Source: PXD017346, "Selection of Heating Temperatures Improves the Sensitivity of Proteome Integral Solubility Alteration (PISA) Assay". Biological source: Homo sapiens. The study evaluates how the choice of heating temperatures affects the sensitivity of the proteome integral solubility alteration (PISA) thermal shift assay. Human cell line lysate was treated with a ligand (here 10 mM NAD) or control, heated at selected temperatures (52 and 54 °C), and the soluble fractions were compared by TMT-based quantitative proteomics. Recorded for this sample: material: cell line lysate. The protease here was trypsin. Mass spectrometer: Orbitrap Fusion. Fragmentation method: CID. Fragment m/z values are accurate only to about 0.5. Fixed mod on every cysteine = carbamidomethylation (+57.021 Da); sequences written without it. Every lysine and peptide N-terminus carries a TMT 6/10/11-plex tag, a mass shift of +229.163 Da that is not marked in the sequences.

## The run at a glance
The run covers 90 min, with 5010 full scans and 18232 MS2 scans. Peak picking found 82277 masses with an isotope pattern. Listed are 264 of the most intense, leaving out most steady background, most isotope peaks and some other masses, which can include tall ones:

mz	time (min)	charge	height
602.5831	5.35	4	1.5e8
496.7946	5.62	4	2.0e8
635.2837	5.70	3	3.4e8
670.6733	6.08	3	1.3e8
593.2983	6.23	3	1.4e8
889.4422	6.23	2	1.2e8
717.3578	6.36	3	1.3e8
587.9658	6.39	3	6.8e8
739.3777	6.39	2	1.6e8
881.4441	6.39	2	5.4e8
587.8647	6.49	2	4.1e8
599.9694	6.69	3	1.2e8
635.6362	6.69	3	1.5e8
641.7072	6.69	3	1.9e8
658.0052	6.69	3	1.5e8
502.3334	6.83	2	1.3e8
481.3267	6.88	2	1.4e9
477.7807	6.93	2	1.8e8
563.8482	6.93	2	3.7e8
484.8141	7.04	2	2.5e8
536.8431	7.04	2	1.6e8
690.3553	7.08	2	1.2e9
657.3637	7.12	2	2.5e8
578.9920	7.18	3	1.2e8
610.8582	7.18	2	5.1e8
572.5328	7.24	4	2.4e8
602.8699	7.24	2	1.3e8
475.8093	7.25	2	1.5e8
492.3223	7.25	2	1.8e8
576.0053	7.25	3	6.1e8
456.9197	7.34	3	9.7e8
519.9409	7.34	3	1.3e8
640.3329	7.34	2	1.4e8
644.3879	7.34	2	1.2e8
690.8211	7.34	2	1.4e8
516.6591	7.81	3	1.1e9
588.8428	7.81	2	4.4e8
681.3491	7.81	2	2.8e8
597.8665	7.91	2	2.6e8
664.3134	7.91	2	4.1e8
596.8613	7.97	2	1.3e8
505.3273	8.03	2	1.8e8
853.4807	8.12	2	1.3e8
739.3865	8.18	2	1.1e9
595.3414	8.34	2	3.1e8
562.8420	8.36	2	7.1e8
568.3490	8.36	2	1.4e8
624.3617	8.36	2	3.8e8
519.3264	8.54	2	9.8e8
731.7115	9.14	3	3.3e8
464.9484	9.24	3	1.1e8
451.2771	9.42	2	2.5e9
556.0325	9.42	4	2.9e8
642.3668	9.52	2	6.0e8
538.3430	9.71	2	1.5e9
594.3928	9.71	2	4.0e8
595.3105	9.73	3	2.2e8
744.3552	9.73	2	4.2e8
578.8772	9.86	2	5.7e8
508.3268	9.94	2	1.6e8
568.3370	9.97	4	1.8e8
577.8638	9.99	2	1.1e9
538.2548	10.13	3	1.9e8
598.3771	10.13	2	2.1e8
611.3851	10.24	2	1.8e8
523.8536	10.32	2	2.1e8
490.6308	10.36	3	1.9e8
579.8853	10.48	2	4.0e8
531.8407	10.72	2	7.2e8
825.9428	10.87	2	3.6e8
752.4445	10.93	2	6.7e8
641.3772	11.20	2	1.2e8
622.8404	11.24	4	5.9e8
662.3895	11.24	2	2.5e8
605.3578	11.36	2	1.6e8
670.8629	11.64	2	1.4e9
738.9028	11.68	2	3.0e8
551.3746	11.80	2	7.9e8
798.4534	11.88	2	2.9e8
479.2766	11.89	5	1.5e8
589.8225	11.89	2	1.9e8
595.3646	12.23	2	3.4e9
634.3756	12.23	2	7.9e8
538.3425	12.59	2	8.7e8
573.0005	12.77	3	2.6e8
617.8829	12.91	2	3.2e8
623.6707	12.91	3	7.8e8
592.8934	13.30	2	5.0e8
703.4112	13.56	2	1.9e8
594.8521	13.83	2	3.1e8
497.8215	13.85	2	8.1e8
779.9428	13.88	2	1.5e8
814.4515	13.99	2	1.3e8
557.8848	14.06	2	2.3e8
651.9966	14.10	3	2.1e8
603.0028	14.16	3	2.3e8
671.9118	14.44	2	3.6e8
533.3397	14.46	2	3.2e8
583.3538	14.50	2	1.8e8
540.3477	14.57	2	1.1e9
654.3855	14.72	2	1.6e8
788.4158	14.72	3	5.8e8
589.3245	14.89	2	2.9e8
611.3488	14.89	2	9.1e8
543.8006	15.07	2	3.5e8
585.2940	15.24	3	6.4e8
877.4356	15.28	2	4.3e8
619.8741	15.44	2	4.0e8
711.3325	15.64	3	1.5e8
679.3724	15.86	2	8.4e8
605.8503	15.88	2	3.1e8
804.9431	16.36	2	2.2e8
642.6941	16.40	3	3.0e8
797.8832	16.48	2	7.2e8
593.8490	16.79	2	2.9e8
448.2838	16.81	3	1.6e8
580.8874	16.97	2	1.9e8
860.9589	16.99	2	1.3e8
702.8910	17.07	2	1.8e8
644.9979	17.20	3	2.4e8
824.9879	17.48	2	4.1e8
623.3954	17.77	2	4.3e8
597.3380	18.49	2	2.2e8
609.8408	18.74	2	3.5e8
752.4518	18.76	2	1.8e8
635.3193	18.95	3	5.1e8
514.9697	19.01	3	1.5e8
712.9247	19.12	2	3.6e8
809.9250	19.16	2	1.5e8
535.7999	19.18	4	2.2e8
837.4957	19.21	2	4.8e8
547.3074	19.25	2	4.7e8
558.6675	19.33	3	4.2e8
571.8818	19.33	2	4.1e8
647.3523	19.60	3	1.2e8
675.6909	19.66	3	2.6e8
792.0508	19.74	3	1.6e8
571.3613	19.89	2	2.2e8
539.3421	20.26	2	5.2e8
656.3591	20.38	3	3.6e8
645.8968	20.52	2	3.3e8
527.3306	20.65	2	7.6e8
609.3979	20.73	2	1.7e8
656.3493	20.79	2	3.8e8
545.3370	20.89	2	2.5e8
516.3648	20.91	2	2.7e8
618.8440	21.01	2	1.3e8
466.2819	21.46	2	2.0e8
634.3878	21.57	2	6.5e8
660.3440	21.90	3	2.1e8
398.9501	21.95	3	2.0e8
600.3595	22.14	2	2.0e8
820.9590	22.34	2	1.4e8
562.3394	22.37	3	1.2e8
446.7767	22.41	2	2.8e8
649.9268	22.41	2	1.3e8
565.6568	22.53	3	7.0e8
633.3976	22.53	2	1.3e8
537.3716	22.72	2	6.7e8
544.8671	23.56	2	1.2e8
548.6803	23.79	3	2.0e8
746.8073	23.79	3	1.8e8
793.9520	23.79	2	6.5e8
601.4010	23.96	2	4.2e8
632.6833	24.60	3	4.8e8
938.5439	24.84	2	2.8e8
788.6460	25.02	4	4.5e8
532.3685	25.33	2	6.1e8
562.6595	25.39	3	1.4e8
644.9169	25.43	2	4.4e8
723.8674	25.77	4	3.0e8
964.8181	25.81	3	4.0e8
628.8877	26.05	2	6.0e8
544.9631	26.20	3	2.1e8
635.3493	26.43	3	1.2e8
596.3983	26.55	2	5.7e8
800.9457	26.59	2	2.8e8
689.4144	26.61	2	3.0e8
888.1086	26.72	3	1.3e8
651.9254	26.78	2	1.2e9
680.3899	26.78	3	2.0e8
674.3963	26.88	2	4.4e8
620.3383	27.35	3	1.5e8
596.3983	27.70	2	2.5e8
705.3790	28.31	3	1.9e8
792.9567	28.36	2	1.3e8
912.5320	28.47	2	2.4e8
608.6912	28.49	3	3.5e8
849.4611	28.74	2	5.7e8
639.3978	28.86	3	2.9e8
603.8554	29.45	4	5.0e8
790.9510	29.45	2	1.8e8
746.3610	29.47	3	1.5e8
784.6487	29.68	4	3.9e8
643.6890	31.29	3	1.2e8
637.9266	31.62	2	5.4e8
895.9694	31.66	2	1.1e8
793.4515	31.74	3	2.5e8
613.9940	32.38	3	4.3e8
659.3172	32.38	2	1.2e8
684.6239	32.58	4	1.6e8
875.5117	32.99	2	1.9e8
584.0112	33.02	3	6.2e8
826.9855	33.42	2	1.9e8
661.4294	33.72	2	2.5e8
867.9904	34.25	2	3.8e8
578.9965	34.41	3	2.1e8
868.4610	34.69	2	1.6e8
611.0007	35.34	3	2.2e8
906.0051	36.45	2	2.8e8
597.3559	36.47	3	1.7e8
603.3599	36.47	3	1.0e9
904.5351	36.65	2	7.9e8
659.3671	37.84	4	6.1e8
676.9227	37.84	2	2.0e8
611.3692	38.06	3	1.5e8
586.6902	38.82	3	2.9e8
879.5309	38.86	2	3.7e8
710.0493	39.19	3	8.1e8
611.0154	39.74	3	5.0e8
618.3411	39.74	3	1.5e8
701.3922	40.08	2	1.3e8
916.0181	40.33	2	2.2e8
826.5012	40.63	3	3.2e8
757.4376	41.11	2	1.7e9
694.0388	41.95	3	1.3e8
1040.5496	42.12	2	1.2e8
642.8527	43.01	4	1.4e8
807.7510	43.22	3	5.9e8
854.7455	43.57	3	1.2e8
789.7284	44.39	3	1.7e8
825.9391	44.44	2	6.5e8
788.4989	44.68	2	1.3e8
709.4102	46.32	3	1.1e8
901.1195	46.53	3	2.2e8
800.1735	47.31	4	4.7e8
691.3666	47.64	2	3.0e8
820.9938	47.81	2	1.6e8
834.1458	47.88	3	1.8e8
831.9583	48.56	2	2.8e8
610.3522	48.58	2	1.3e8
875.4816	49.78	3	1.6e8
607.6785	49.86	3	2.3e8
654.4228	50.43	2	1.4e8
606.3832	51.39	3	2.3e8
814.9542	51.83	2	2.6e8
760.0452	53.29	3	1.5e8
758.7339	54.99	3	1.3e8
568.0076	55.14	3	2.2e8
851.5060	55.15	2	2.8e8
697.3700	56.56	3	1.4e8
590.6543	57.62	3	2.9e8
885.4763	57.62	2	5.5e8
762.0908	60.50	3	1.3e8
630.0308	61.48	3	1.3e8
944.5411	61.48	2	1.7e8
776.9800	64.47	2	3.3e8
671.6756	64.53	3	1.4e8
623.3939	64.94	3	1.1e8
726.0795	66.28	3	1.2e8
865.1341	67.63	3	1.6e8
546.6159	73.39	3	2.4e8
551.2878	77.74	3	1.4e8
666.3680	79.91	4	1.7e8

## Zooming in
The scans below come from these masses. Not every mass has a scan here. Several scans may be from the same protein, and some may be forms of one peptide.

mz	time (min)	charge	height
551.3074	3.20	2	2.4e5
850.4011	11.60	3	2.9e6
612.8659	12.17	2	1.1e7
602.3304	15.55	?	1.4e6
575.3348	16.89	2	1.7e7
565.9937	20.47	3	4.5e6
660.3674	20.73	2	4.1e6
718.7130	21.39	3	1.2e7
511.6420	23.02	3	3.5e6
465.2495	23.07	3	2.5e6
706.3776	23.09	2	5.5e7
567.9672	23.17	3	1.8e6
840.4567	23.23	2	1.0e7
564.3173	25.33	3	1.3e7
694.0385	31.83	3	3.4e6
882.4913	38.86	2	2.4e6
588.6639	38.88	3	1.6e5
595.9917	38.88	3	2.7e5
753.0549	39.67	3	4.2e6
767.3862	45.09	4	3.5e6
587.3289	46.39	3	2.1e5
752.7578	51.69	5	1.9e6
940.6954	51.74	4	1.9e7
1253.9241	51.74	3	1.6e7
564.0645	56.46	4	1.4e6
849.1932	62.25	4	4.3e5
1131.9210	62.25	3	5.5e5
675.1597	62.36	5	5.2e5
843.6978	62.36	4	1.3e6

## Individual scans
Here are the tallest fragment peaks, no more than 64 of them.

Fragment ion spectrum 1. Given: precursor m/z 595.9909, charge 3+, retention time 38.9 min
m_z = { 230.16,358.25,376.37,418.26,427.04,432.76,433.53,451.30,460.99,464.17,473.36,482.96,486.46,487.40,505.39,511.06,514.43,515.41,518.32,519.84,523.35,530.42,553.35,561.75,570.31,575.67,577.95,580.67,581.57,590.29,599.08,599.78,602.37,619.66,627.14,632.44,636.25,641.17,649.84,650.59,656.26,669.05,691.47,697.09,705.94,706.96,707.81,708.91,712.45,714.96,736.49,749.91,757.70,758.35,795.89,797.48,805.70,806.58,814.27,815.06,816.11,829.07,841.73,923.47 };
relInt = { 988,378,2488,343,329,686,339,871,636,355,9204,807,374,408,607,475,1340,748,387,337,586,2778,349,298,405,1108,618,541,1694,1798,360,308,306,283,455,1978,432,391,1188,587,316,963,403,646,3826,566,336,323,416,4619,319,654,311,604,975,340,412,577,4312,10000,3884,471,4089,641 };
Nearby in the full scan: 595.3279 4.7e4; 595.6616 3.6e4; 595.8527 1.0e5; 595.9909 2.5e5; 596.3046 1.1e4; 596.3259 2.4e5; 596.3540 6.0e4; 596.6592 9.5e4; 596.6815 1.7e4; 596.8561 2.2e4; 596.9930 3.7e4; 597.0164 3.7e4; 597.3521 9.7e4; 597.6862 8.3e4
Ions assigned: y1 (376.37) | b6++ (482.96) | y2 (505.39) | b7++ (575.67) | precursor-H2O+++ (590.29) | b8-H2O++ (632.44) | y3 (636.25) | b9++ (705.94) | b4 (712.45) | y9++ (714.96) | y5 (923.47)
Best hit: QQLLETWMEK plus a sodium ion in place of a proton (+21.982 Da), site not determined (90%)
Source protein: Anoctamin-1 (ANO1, Q5XXA6)

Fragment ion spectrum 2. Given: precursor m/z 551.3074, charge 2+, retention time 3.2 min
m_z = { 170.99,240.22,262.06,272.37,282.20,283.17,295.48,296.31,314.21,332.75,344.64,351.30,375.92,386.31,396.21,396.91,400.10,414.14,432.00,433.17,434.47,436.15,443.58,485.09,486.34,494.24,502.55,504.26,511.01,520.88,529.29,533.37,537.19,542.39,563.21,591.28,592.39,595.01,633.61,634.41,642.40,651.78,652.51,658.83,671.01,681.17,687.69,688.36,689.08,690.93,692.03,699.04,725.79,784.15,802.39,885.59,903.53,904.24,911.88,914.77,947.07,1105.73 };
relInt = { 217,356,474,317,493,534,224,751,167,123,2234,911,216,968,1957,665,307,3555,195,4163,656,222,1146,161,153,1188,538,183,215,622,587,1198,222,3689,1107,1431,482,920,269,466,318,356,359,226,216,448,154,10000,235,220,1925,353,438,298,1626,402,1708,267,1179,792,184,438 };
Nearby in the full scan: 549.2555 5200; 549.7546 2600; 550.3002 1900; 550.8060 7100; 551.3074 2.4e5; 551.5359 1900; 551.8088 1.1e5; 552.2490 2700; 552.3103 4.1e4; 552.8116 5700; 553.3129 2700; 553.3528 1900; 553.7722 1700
Ions assigned: nothing assigned
Best hit: no confident match

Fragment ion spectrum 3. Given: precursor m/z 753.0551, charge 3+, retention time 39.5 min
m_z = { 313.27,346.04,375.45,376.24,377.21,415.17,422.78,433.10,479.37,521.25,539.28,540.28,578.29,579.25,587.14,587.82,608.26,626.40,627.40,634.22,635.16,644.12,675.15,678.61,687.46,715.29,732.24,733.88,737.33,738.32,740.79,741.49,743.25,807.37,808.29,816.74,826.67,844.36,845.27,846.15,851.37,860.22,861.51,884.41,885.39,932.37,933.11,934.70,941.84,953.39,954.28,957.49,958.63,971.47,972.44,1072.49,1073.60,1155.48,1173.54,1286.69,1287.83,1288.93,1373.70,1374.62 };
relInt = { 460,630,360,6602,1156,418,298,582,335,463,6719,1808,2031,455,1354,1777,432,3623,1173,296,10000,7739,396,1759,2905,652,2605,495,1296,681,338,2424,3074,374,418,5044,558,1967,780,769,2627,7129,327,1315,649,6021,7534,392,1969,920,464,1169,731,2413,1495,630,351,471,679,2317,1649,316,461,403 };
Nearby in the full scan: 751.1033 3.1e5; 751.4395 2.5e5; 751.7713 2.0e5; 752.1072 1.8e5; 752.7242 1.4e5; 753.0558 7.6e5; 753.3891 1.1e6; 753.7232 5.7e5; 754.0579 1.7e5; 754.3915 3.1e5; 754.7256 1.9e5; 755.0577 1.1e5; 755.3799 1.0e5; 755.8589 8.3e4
Ions assigned: y1 (376.24) | y1 13C (377.21) | y2-H2O (521.25) | y2 (539.28) | y2 13C (540.28) | b9-H2O++ (578.29) | b9++ (587.14) | y3-H2O (608.26) | y3 (626.40) | y3 13C (627.40) | b10++ (644.12) | b11-H2O++ (678.61) | b11++ (687.46) | b5 (715.29) | y4-H2O (737.33) | b13++ (816.74) | b6 (844.36) | b6 13C (845.27) | b14-H2O++ or b14-NH3++ (851.37) | b14++ (860.22) | y5 (884.41) | y5 13C (885.39) | b15-H2O++ (932.37) | b15++ (941.84) | y6-H2O (953.39) | y6-H2O 13C (954.28) | b7 (957.49) | b7 13C (958.63) | y6 (971.47) | y6 13C (972.44) | b8 (1072.49) | b8 13C (1073.60) | b9 (1173.54) | b10 (1286.69) | b10 13C (1287.83) | b11 (1373.70) | b11 13C (1374.62)
Best hit: DDAIAELDTLSEESYK (99%)
Source protein: 14-3-3 protein epsilon (YWHAE, P62258)

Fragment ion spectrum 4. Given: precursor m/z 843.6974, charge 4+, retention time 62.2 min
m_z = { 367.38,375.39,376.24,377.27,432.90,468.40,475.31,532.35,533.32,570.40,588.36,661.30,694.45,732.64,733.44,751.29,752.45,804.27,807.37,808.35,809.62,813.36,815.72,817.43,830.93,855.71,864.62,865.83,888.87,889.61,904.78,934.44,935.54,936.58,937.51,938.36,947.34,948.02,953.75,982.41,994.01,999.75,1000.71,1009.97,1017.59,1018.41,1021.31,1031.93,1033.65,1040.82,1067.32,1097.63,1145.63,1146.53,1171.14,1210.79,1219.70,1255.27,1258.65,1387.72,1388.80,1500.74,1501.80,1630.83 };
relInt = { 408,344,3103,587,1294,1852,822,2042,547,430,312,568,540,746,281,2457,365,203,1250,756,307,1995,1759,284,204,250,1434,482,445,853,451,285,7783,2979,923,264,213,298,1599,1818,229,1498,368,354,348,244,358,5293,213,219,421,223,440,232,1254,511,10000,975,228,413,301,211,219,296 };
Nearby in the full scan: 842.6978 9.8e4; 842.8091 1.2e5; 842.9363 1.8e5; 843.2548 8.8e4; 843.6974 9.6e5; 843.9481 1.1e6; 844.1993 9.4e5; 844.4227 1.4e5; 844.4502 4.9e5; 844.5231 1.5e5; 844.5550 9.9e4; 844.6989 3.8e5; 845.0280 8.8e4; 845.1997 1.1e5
Ions assigned: y1 (376.24) | y1 13C (377.27) | b6++ (432.90) | b7++ (468.40) | y2 (475.31) | y3 (532.35) | y3 13C (533.32) | b4-H2O (570.40) | b4 (588.36) | y4 (661.30) | b5 (751.29) | b5 13C (752.45) | b6 (864.62) | b7 (935.54) | b7 13C (936.58) | y6 (937.51) | y6 13C (938.36) | b17-H2O++ or b17-NH3++ (982.41) | b18-H2O++ or b18-NH3++ (1031.93)
Best hit: GTVTYIAPPGNYDTSDVVLELEFEGVK (90%)
Source protein: V-type proton ATPase catalytic subunit A (ATP6V1A, P38606)

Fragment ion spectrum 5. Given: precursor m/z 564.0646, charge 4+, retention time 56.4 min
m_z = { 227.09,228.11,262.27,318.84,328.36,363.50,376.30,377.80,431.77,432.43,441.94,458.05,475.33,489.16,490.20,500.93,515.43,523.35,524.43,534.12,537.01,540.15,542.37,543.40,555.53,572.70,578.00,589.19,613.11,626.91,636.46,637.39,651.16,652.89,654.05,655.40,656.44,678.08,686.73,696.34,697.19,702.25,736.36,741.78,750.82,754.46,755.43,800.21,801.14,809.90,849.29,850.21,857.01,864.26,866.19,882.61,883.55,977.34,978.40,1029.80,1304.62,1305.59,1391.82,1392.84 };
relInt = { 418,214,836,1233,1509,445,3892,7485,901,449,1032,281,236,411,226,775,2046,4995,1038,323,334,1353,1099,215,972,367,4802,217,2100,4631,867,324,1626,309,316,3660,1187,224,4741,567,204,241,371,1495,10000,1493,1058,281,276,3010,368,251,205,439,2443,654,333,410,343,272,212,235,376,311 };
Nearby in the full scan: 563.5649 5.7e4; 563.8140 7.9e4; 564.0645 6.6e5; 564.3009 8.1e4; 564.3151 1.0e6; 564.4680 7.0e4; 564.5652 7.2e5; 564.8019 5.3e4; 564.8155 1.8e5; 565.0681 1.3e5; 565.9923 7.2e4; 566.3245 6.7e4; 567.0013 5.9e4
Ions assigned: y2++ (262.27) | y3++ (318.84) | b4++ (328.36) | y1 (376.30) | b5++ (377.80) | y5++ (431.77) | b6++ (441.94) | y6++ (475.33) | b7++ (515.43) | y2 (523.35) | y2 13C (524.43) | b3 (542.37) | b3 13C (543.40) | y7++ (555.53) | y8++ (613.11) | y3 (636.46) | b9++ (652.89) | b4 (655.40) | b4 13C (656.44) | y9++ (686.73) | b10++ (696.34) | y10-NH3++ or y10-H2O++ (741.78) | y10++ (750.82) | b5 (754.46) | b12++ (809.90) | b13++ (866.19) | b6 (882.61) | b6 13C (883.55) | b9 (1304.62) | b10 (1391.82) | b10 13C (1392.84)
Best hit: ALQLVQFDCSPELFK (99%)
Source protein: E3 SUMO-protein ligase PIAS4 (PIAS4, Q8N2W9)

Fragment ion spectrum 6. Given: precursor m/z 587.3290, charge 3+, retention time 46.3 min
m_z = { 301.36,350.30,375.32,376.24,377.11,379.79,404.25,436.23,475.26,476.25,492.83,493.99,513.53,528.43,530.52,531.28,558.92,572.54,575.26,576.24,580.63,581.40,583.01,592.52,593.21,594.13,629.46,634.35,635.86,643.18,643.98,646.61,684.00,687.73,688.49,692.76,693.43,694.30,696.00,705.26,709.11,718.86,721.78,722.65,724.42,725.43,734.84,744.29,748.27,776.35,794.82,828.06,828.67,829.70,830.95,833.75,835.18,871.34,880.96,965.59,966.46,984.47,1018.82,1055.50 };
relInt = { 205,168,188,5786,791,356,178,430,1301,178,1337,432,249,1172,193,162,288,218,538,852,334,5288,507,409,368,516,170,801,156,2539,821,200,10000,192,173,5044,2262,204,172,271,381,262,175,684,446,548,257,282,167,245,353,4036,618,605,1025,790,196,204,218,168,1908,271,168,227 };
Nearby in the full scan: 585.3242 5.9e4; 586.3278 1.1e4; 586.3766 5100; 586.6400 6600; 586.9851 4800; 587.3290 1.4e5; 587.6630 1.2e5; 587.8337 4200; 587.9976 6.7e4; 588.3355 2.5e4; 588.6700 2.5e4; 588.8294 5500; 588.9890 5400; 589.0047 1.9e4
Ions assigned: y1 (376.24) | y1 13C (377.11) | y2 (475.26) | y2 13C (476.25) | b6++ (492.83) | b7++ (528.43) | y3 (576.24) | precursor-H2O+++ (581.40) | b9-H2O++ (634.35) | b9++ (643.18) | b10-H2O++ (684.00) | b10++ (692.76) | y4 (705.26) | b4 (724.42) | y5 (776.35) | b5 (871.34) | b6-H2O (966.46) | b6 (984.47) | b7 (1055.50)
Best hit: MESFFLAETVK (99%)
Source protein: ER degradation-enhancing alpha-mannosidase-like protein 2 (EDEM2, Q9BV94)

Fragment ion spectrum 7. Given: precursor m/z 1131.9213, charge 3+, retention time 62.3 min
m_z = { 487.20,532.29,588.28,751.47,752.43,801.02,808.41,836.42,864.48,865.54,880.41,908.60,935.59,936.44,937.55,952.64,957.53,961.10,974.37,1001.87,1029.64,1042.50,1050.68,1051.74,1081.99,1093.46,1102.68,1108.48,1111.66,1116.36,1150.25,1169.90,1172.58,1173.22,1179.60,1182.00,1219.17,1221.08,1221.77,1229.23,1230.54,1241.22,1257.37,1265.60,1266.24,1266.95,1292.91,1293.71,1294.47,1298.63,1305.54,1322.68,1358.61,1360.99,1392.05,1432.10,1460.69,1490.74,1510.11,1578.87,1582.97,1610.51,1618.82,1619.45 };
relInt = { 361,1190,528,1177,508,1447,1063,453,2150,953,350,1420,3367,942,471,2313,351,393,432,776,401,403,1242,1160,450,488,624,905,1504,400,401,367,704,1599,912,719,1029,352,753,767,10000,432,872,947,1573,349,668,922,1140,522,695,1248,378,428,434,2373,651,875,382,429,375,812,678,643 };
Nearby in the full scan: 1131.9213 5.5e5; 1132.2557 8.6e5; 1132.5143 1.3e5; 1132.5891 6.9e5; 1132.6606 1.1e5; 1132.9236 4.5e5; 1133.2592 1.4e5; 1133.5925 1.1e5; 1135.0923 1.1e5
Relative to scan 4, this peptide measures about 21.98 Da heavier. Shared peaks include scan 4's b4, b5, b6, b7 and y3.
Ions assigned: b3 (487.20) | y3 (532.29) | b4 (588.28) | b5 (751.47) | b5 13C (752.43) | y5 (808.41) | b6 (864.48) | b6 13C (865.54) | y14++ (908.60) | b7 (935.59) | b7 13C (936.44) | b16++ (952.64) | b17++ (1001.87) | b18-H2O++ (1042.50) | y7 (1050.68) | b19++ (1108.48) | b9-H2O (1111.66) | y8 (1179.60) | b21++ (1229.23) | y20++ (1230.54) | y21++ (1265.60) | b22++ (1293.71) | b24++ (1432.10) | y11 (1490.74) | b13 (1578.87)
Best hit: GTVTYIAPPGNYDTSDVVLELEFEGVK with a sodium ion in place of a proton (+21.982 Da); the site is not settled (90%)
Source protein: V-type proton ATPase catalytic subunit A (ATP6V1A, P38606)

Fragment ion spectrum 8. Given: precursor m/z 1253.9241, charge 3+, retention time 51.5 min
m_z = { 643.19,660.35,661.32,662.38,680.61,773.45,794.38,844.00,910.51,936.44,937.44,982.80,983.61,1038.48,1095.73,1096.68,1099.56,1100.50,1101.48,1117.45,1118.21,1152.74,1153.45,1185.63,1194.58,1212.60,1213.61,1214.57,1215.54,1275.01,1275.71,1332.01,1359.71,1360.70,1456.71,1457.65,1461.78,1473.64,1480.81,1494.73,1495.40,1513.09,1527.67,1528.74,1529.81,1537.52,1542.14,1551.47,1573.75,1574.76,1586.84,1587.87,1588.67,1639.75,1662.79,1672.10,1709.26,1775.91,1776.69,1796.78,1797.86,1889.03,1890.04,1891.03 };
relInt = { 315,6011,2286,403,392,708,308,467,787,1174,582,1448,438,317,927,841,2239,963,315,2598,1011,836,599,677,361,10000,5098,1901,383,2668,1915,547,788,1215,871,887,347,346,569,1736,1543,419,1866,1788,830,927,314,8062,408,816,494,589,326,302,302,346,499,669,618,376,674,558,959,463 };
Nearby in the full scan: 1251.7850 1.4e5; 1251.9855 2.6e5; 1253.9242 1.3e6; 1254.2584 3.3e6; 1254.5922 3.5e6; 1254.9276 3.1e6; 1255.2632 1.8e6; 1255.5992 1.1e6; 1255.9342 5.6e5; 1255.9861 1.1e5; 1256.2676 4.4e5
Ions assigned: y6 (660.35) | y6 13C (661.32) | y13++ (680.61) | y7 (773.45) | y8 (910.51) | b7 (936.44) | b7 13C (937.44) | y18++ (982.80) | y11 (1095.73) | b8 (1099.56) | b8 13C (1100.50) | y21++ (1117.45) | y22++ (1152.74) | b9-H2O (1194.58) | b9 (1212.60) | b9 13C (1213.61) | y24++ (1275.01) | y13 (1359.71) | b11 (1456.71) | b11 13C (1457.65) | b12 (1527.67) | b12 13C (1528.74) | y15 (1586.84) | y15 13C (1587.87) | b15 (1796.78)
Best hit: DGSCSAEYIPFAPGDYDVNITYGGAHIPGSPFR (90%)
Source protein: Filamin-B (FLNB, O75369)

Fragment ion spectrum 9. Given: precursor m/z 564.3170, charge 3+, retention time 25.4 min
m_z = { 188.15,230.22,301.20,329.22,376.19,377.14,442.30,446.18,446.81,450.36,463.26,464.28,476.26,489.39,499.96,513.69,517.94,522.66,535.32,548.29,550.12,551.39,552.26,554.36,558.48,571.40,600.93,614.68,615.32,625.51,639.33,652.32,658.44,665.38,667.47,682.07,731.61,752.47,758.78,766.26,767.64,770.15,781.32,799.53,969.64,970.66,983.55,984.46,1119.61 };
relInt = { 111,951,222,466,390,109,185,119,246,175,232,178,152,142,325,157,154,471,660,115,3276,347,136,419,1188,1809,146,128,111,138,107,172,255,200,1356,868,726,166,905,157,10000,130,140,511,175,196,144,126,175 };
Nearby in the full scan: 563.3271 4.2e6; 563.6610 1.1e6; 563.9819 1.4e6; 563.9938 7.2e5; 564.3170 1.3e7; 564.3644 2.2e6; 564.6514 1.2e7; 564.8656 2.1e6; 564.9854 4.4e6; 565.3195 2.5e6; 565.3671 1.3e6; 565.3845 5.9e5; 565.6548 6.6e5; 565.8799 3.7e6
Ions assigned: a1 (301.20) | b1 (329.22) | y1 (376.19) | y1 13C (377.14) | y2 (463.26) | y3 (550.12) | precursor-H2O+++ (558.48) | b8++ (571.40) | b10++ (658.44) | y10++ (682.07)
Best hit: VLQSFTVDSSK with a sodium ion in place of a proton (+21.982 Da) (unlocalised) (90%)
Source protein: Filamin-B (FLNB, O75369)

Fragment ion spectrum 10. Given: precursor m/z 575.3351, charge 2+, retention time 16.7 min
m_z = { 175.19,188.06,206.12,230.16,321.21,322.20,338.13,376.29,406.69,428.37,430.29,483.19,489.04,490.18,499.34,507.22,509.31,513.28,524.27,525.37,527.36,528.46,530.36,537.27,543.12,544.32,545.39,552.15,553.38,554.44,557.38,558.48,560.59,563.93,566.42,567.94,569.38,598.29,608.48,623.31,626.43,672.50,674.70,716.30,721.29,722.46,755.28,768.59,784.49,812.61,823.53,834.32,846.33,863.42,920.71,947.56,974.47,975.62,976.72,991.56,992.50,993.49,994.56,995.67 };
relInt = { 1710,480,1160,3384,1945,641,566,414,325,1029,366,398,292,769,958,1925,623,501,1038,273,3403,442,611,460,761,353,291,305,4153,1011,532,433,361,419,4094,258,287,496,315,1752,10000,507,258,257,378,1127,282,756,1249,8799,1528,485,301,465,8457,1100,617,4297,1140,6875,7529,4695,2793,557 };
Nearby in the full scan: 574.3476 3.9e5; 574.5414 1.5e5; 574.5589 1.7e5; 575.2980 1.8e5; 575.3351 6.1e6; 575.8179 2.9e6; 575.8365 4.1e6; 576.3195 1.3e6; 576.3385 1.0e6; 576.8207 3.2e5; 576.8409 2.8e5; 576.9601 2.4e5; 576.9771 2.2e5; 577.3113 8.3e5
Ions assigned: y1 (175.19) | y2-NH3 (321.21) | y2 (338.13) | b2 (428.37) | a3 (499.34) | y3-NH3 (507.22) | b3-H2O (509.31) | y3 (524.27) | y3 13C (525.37) | b3 (527.36) | b3 13C (528.46) | precursor-H2O++ (566.42) | b4-H2O (608.48) | y4 (623.31) | b4 (626.43) | y5 (722.46) | b5 (812.61) | y6 (823.53) | b6 (975.62) | b6 13C (976.72)
Best hit: PTVVWYR (99%)
Source protein: Inactive tyrosine-protein kinase 7 (PTK7, Q13308)

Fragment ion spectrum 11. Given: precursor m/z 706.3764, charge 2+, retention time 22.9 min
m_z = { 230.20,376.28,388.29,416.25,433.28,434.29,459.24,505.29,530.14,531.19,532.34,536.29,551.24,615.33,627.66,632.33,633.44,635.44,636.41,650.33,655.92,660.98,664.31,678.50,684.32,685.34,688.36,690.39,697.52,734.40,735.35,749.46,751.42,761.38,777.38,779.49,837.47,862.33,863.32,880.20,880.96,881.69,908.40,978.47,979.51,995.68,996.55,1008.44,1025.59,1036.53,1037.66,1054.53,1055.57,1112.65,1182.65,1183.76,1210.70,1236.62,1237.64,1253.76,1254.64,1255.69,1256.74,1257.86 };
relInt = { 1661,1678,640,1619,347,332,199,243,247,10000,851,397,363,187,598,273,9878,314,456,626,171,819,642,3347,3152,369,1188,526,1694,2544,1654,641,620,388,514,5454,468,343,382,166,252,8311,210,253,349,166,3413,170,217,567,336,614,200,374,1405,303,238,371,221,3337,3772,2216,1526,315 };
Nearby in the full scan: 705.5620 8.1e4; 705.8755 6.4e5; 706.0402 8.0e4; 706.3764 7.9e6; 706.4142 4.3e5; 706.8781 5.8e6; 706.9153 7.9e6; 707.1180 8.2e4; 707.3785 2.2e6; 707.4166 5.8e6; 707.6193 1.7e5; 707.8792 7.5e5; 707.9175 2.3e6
Ions assigned: y1 (376.28) | a1 (388.29) | b1 (416.25) | b2 (531.19) | b2 13C (532.34) | y2 (536.29) | y3-H2O (615.33) | y3 (633.44) | a3 (650.33) | b3 (678.50) | precursor-H2O++ (697.52) | y4 (734.40) | a4 (751.42) | b4-H2O (761.38) | b4 (779.49) | y5 (881.69) | y6-H2O (978.47) | y6-NH3 (979.51) | y6 (996.55) | b6 (1036.53) | b6 13C (1037.66)
Best hit: WDFTPCK (99%)
Source protein: V-type proton ATPase catalytic subunit A (ATP6V1A, P38606)

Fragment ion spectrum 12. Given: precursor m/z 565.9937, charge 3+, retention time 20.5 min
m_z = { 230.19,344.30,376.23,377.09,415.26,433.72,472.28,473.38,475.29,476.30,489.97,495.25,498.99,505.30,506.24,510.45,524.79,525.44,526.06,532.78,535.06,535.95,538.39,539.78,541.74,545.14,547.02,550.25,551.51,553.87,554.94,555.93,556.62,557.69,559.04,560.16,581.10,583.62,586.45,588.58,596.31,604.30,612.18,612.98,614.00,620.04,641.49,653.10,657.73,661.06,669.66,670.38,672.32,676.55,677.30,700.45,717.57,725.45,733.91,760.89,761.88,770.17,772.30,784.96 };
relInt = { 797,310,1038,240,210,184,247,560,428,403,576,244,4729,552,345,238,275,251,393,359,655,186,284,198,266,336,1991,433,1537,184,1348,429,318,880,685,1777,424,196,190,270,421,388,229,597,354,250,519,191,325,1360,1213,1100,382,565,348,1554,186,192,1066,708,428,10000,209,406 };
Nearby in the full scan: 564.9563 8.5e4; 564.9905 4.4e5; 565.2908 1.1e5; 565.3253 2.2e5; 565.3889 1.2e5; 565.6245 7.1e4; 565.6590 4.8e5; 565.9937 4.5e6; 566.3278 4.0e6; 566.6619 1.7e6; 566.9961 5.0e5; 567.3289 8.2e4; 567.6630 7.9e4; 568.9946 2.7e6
Ions assigned: b1 (344.30) | y1 (376.23) | y1 13C (377.09) | b2 (415.26) | b3 (472.28) | y2 (505.30) | b9++ (547.02) | precursor-H2O+++ (560.16) | b11++ (661.06) | y4-NH3 (700.45)
Best hit: NAGVEGSLIVEK and a sodium ion in place of a proton (+21.982 Da), position not fixed by the fragments (90%)
Source protein: 60 kDa heat shock protein, mitochondrial (HSPD1, P10809)

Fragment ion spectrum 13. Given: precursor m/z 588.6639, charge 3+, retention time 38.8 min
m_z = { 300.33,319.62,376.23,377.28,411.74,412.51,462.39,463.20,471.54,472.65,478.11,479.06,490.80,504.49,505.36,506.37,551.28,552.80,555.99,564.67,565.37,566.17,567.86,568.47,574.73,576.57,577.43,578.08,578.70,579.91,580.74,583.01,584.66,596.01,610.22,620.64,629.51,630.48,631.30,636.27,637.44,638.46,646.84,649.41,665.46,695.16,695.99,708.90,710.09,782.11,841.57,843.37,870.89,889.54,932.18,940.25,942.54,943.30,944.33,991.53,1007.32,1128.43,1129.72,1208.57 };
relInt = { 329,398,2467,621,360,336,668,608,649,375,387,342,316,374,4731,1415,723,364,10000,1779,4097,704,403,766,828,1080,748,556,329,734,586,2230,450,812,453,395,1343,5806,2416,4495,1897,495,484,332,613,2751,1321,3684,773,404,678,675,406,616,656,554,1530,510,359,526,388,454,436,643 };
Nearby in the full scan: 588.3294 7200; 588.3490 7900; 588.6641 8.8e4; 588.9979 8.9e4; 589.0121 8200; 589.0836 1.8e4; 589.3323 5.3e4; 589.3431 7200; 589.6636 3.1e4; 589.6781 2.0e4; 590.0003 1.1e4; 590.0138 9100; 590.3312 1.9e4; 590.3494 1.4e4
Relative to scan 1, this peptide measures about 21.98 Da lighter. Shared peaks include scan 1's y1, y2 and y3. Moved by the same mass, divided by the ion's charge: scan 1's b7++ to 564.67.
Ions assigned: y1 (376.23) | y1 13C (377.28) | y5++ (462.39) | y2 (505.36) | y2 13C (506.37) | b7-H2O++ (555.99) | b7++ (564.67) | y7-NH3++ or y7-H2O++ (574.73) | b8++ (630.48) | y3 (636.27) | y3 13C (637.44) | b9++ or y9-H2O++ (695.16) | b5 (841.57) | b6 (942.54)
Best hit: QQLLETWMEK (99%)
Source protein: Anoctamin-1 (ANO1, Q5XXA6)

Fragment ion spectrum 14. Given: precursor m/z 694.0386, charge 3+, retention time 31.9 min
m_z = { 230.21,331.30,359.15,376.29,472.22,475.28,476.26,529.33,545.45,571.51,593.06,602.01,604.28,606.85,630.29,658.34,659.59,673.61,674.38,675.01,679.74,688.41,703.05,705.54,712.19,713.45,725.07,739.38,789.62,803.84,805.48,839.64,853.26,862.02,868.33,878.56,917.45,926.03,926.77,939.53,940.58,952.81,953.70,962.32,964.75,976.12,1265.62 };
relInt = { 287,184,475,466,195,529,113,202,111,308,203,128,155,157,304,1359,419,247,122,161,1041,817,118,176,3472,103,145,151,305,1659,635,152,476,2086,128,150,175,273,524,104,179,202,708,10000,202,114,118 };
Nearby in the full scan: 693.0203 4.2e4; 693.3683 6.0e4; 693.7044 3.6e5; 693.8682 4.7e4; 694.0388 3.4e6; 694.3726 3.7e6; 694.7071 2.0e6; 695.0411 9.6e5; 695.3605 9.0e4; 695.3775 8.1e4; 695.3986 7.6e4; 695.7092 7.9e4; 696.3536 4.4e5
Ions assigned: nothing assigned
Best hit: none found

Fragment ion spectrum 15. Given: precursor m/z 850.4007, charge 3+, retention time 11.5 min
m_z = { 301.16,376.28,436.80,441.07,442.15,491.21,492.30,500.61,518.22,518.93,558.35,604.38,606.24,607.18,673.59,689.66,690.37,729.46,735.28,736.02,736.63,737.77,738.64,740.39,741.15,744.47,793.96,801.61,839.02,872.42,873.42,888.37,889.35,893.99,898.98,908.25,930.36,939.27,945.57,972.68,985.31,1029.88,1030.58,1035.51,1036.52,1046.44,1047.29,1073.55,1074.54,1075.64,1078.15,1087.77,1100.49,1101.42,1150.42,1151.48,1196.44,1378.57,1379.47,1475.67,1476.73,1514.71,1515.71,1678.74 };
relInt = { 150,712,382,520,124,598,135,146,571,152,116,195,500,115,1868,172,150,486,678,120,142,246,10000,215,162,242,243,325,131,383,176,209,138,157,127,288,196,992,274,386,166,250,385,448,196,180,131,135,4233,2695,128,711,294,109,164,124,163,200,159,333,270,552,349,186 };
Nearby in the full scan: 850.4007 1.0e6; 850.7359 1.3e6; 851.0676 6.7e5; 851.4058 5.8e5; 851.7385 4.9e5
Ions assigned: y1 (376.28) | y5++ (436.80) | y2 (491.21) | y2 13C (492.30) | y6++ (518.22) | y3 (606.24) | y3 13C (607.18) | b5 (673.59) | y10-H2O++ (729.46) | y4 (735.28) | y10++ (738.64) | b6 (744.47) | y11-H2O++ (793.96) | b7 (801.61) | y5 (872.42) | y5 13C (873.42) | b8 (888.37) | b8 13C (889.35) | y15++ (939.27) | b9 (945.57) | b17++ (972.68) | b18++ (1029.88) | y6 (1035.51) | y6 13C (1036.52) | b10 (1074.54) | b10 13C (1075.64) | y9 (1378.57) | y9 13C (1379.47) | y10 (1475.67) | y10 13C (1476.73) | b14 (1514.71) | b14 13C (1515.71)
Best hit: GASLDAGSGEPPMDYHEDDK (99%)
Source protein: Anoctamin-1 (ANO1, Q5XXA6)

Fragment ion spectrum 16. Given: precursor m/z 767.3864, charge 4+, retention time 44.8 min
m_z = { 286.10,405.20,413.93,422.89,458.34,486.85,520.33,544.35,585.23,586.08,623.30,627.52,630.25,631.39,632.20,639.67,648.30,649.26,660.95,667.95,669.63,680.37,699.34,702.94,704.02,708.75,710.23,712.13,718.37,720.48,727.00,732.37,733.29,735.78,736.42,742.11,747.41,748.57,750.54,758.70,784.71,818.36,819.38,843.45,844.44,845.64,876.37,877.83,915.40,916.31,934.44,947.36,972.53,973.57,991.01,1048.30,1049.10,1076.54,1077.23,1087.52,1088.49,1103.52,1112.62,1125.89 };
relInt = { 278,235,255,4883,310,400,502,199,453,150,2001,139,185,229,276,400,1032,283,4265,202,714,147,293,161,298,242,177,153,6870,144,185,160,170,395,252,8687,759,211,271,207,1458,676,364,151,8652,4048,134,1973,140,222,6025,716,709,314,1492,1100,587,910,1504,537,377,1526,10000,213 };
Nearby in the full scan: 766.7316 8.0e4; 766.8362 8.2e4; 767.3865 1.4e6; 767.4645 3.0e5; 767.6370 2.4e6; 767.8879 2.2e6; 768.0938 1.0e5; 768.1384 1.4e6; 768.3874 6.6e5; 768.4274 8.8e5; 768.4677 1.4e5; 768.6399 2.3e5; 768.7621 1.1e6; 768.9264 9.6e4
Ions assigned: y2-H2O (286.10) | y3 (405.20) | y7++ (422.89) | y4 (520.33) | y5-NH3 (631.39) | y5 (648.30) | y5 13C (649.26) | y19+++ (718.37) | b12++ (784.71) | b5 (818.36) | b5 13C (819.38) | y7 (844.44) | b13++ (877.83) | b14++ (934.44) | y18++ or b16++ (1048.30) | y19++ or b17++ (1076.54) | y10 (1087.52) | y10 13C (1088.49) | b18-H2O++ or b18-NH3++ (1103.52)
Best hit: CEVEAPGPVHVYWLLDGAPVQDTER (99%)
Source protein: Inactive tyrosine-protein kinase 7 (PTK7, Q13308)

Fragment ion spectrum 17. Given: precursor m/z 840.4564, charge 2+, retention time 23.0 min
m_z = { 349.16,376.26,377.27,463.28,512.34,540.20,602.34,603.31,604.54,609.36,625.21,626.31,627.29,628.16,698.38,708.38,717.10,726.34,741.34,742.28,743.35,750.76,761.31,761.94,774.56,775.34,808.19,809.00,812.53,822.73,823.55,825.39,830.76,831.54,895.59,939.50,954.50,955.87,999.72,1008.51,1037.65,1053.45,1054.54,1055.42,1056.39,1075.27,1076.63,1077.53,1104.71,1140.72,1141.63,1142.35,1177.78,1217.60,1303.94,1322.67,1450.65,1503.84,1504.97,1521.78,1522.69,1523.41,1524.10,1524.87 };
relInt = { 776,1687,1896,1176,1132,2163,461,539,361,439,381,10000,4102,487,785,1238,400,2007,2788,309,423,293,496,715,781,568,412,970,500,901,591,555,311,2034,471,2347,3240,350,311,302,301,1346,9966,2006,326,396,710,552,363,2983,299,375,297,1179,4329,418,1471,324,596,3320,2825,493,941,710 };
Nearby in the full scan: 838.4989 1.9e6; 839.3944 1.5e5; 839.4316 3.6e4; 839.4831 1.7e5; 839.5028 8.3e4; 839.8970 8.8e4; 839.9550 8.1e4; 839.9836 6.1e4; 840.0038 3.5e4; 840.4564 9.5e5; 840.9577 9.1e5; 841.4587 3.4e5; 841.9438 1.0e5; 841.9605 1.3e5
Ions assigned: a1 (349.16) | y1 (376.26) | b1 (377.27) | y2 (463.28) | a2 (512.34) | b2 (540.20) | y3 (626.31) | a4 (698.38) | b4-H2O (708.38) | b4 (726.34) | y4 (741.34) | y4 13C (742.28) | precursor-H2O++ (831.54) | b6 (939.50) | y6 (954.50) | b7-NH3 (1037.65) | y7 (1053.45) | b7 (1054.54) | b7 13C (1055.42) | y8 (1140.72) | y8 13C (1141.63) | b8 (1217.60)
Best hit: FYSVNVDYSK (99%)
Source protein: Cytochrome c oxidase subunit NDUFA4 (NDUFA4, O00483)

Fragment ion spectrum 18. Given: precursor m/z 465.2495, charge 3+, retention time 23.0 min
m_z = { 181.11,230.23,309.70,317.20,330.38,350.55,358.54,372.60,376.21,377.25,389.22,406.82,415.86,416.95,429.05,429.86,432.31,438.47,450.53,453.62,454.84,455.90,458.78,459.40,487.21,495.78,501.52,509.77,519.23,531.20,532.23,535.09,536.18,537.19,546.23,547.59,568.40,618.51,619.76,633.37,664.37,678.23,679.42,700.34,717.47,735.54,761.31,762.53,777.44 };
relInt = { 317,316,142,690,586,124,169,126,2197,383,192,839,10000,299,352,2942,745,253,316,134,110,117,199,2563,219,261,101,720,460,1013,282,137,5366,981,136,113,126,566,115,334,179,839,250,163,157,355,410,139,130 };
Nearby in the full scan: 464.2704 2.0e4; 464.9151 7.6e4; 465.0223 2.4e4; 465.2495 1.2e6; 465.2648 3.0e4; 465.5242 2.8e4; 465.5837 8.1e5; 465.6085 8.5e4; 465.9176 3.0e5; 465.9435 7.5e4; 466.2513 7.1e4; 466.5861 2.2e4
Relative to scan 11, this peptide measures about 18.01 Da lighter. The peaks in common include that scan's b2, b3, y1, y2 and y3. Moved by the same mass: scan 11's b4 to 761.31.
Ions assigned: y3++ (317.20) | y1 (376.21) | y1 13C (377.25) | b5++ (429.86) | y5++ (432.31) | precursor-H2O+++ (459.40) | b6++ (509.77) | y2-NH3 (519.23) | b2 (531.20) | b2 13C (532.23) | y2 (536.18) | y2 13C (537.19) | y3 (633.37) | b3 (678.23) | b3 13C (679.42) | b4 (761.31)
Best hit: WDFT[-18.0106]PCK (90%)
Source protein: V-type proton ATPase catalytic subunit A (ATP6V1A, P38606)

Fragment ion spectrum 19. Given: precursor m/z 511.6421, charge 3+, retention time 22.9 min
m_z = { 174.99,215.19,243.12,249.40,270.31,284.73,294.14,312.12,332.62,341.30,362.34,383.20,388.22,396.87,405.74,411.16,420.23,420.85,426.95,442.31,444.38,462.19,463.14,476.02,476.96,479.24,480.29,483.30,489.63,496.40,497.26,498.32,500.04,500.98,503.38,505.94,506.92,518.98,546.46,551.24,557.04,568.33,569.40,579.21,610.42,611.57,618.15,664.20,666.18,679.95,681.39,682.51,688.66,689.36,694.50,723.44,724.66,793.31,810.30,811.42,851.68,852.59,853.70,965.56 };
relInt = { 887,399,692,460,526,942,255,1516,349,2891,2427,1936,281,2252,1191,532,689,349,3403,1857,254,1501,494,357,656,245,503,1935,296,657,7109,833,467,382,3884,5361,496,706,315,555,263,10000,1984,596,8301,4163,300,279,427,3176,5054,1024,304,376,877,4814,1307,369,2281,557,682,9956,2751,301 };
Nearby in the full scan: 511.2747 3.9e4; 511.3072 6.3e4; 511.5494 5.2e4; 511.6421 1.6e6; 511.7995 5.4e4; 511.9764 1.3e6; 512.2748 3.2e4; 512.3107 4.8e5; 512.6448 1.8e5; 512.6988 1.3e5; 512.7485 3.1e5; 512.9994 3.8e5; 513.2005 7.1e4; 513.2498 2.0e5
Ions assigned: y1 (174.99) | y5++ (284.73) | y2-H2O (294.14) | y2 (312.12) | y6++ (341.30) | b5++ (362.34) | y3 (383.20) | y7-H2O++ (396.87) | y7++ (405.74) | b6++ (426.95) | b2 (442.31) | y8++ (462.19) | y4-H2O (479.24) | b7++ (483.30) | y4 (497.26) | y4 13C (498.32) | precursor-H2O+++ (505.94) | b8++ (518.98) | y10++ (546.46) | y5-NH3 (551.24) | y5 (568.33) | y5 13C (569.40) | b4 (610.42) | b11++ (679.95) | y6 (681.39) | y6 13C (682.51) | b5 (723.44) | y7 (810.30) | y7 13C (811.42) | b6 (852.59) | b6 13C (853.70) | b7 (965.56)
Best hit: IVPALEIANAHR (99%)
Source protein: 60 kDa heat shock protein, mitochondrial (HSPD1, P10809)

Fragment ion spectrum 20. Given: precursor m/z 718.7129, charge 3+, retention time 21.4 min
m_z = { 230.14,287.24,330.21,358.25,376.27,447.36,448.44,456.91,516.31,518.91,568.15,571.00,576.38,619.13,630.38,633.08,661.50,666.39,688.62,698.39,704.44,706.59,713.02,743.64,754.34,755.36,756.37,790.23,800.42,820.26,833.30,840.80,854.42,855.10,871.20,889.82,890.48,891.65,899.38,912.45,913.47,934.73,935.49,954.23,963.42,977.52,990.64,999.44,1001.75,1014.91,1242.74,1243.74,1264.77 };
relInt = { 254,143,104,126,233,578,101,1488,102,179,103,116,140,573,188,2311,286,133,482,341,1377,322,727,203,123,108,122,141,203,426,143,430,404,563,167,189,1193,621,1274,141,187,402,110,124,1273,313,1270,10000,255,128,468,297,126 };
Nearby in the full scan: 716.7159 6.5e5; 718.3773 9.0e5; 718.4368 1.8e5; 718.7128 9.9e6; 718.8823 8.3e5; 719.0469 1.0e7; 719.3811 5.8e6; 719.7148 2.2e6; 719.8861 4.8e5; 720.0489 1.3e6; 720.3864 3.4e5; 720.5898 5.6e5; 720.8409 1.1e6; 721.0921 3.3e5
Ions assigned: nothing assigned
Best hit: not identified

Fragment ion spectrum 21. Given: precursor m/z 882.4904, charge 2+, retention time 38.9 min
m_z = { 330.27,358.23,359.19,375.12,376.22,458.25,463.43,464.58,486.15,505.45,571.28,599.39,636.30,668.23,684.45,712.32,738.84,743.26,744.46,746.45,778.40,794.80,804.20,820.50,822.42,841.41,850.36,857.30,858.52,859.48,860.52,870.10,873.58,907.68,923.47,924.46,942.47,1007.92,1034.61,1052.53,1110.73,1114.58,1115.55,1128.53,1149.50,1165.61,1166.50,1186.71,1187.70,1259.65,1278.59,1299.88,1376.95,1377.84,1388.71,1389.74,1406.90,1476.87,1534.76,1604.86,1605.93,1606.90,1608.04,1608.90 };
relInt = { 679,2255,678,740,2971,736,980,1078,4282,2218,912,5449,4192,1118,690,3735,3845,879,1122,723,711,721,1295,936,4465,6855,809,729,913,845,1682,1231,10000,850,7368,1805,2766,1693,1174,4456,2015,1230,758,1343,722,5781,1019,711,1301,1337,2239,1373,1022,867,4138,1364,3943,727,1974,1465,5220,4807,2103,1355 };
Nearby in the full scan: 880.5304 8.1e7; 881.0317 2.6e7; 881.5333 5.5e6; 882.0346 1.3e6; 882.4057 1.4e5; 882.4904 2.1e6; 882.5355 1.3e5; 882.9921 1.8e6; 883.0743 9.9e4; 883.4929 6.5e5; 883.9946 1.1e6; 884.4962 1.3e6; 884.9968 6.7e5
Same neutral mass as scan 13, at another charge and at about the same time. Recurring here: that scan's b5, b6, y1, y2 and y3.
Ions assigned: a1 (330.27) | b1 (358.23) | y1 (376.22) | a2 (458.25) | b2 (486.15) | y2 (505.45) | a3 (571.28) | b3 (599.39) | y3 (636.30) | a4 (684.45) | b4 (712.32) | y4 (822.42) | b5 (841.41) | precursor-H2O++ (873.58) | y5 (923.47) | y5 13C (924.46) | b6 (942.47) | y6 (1052.53) | b7 (1128.53) | y7 (1165.61) | y7 13C (1166.50) | b8 (1259.65) | y8 (1278.59) | b9 (1388.71) | y9 (1406.90)
Best hit: QQLLETWMEK (99%)
Source protein: Anoctamin-1 (ANO1, Q5XXA6)

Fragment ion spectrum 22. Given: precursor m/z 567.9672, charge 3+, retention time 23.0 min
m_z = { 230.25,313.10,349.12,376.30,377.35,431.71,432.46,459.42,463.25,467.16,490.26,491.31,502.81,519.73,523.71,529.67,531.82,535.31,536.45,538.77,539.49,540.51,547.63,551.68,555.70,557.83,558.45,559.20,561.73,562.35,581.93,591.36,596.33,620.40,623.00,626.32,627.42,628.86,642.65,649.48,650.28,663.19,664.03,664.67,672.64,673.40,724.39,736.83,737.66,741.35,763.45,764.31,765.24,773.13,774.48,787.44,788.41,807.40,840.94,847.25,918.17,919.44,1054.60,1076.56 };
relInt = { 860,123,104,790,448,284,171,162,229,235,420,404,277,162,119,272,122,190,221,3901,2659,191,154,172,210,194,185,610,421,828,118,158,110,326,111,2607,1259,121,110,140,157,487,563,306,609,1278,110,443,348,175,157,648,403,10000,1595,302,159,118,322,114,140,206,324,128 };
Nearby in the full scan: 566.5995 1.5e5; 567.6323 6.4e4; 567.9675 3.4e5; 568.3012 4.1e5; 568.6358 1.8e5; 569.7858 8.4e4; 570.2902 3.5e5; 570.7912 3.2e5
Relative to scan 17, this peptide measures about 21.98 Da heavier. Shared peaks include that scan's b1, y1, y2 and y3. Moved by the same mass: that scan's b7 to 1076.56.
Ions assigned: y1 (376.30) | b1 (377.35) | y5++ (431.71) | y2 (463.25) | b7++ or y7++ (538.77) | precursor-H2O+++ (562.35) | b8++ (620.40) | y3 (626.32) | b7 (1076.56)
Best hit: FYSVNVDYSK plus a sodium ion in place of a proton (+21.982 Da), site not determined (90%)
Source protein: Cytochrome c oxidase subunit NDUFA4 (NDUFA4, O00483)

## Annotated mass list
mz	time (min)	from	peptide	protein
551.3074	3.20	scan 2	unknown	-
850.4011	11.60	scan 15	GASLDAGSGEPPMDYHEDDK	ANO1
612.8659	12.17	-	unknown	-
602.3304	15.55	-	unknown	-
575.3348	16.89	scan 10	PTVVWYR	PTK7
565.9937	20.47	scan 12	NAGVEGSLIVEK and a sodium ion in place of a proton (+21.982 Da), position not fixed by the fragments	HSPD1
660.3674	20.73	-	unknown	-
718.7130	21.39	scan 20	unknown	-
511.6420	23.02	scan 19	IVPALEIANAHR	HSPD1
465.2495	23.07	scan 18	WDFT[-18.0106]PCK	ATP6V1A
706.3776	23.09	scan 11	WDFTPCK	ATP6V1A
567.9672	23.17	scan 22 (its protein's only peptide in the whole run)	FYSVNVDYSK + a sodium ion in place of a proton (+21.982 Da) (site open)	NDUFA4 (rests on one peptide)
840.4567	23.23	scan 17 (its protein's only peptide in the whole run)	FYSVNVDYSK	NDUFA4 (rests on one peptide)
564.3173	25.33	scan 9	VLQSFTVDSSK, carrying a sodium ion in place of a proton (+21.982 Da) at an undetermined site	FLNB
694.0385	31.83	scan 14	unknown	-
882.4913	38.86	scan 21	QQLLETWMEK	ANO1
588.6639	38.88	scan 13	QQLLETWMEK	ANO1
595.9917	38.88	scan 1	QQLLETWMEK with a sodium ion in place of a proton (+21.982 Da) (unlocalised)	ANO1
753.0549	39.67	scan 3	DDAIAELDTLSEESYK	YWHAE
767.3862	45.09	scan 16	CEVEAPGPVHVYWLLDGAPVQDTER	PTK7
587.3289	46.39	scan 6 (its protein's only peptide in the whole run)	MESFFLAETVK	EDEM2 (rests on one peptide)
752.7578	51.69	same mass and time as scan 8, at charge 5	DGSCSAEYIPFAPGDYDVNITYGGAHIPGSPFR	FLNB
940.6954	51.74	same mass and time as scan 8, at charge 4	DGSCSAEYIPFAPGDYDVNITYGGAHIPGSPFR	FLNB
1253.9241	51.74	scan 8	DGSCSAEYIPFAPGDYDVNITYGGAHIPGSPFR	FLNB
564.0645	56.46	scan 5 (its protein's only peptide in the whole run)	ALQLVQFDCSPELFK	PIAS4 (rests on one peptide)
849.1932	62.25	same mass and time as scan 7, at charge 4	GTVTYIAPPGNYDTSDVVLELEFEGVK, carrying a sodium ion in place of a proton (+21.982 Da) at an undetermined site	ATP6V1A
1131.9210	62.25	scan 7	GTVTYIAPPGNYDTSDVVLELEFEGVK with a sodium ion in place of a proton (+21.982 Da) (unlocalised)	ATP6V1A
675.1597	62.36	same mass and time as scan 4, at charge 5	GTVTYIAPPGNYDTSDVVLELEFEGVK	ATP6V1A
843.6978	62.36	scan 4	GTVTYIAPPGNYDTSDVVLELEFEGVK	ATP6V1A

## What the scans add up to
- Scans 1, 13, 15 and 21: 2 peptides of Anoctamin-1 (ANO1, Q5XXA6). These scans cover residues 105-124 and 942-951 of its 986 residues.
- Scans 4, 7, 11 and 18: 2 peptides of V-type proton ATPase catalytic subunit A (ATP6V1A, P38606). These scans cover residues 133-139 and 174-200 of its 617 residues.
- Scans 8 and 9: 2 peptides of Filamin-B (FLNB, O75369). These scans cover residues 1380-1412 and 1439-1449 of its 2602 residues.
- Scans 10 and 16: 2 peptides of Inactive tyrosine-protein kinase 7 (PTK7, Q13308). These scans cover residues 53-77 and 441-447 of its 1070 residues.
- Scans 12 and 19: 2 peptides of 60 kDa heat shock protein, mitochondrial (HSPD1, P10809). These scans cover residues 257-268 and 482-493 of its 573 residues.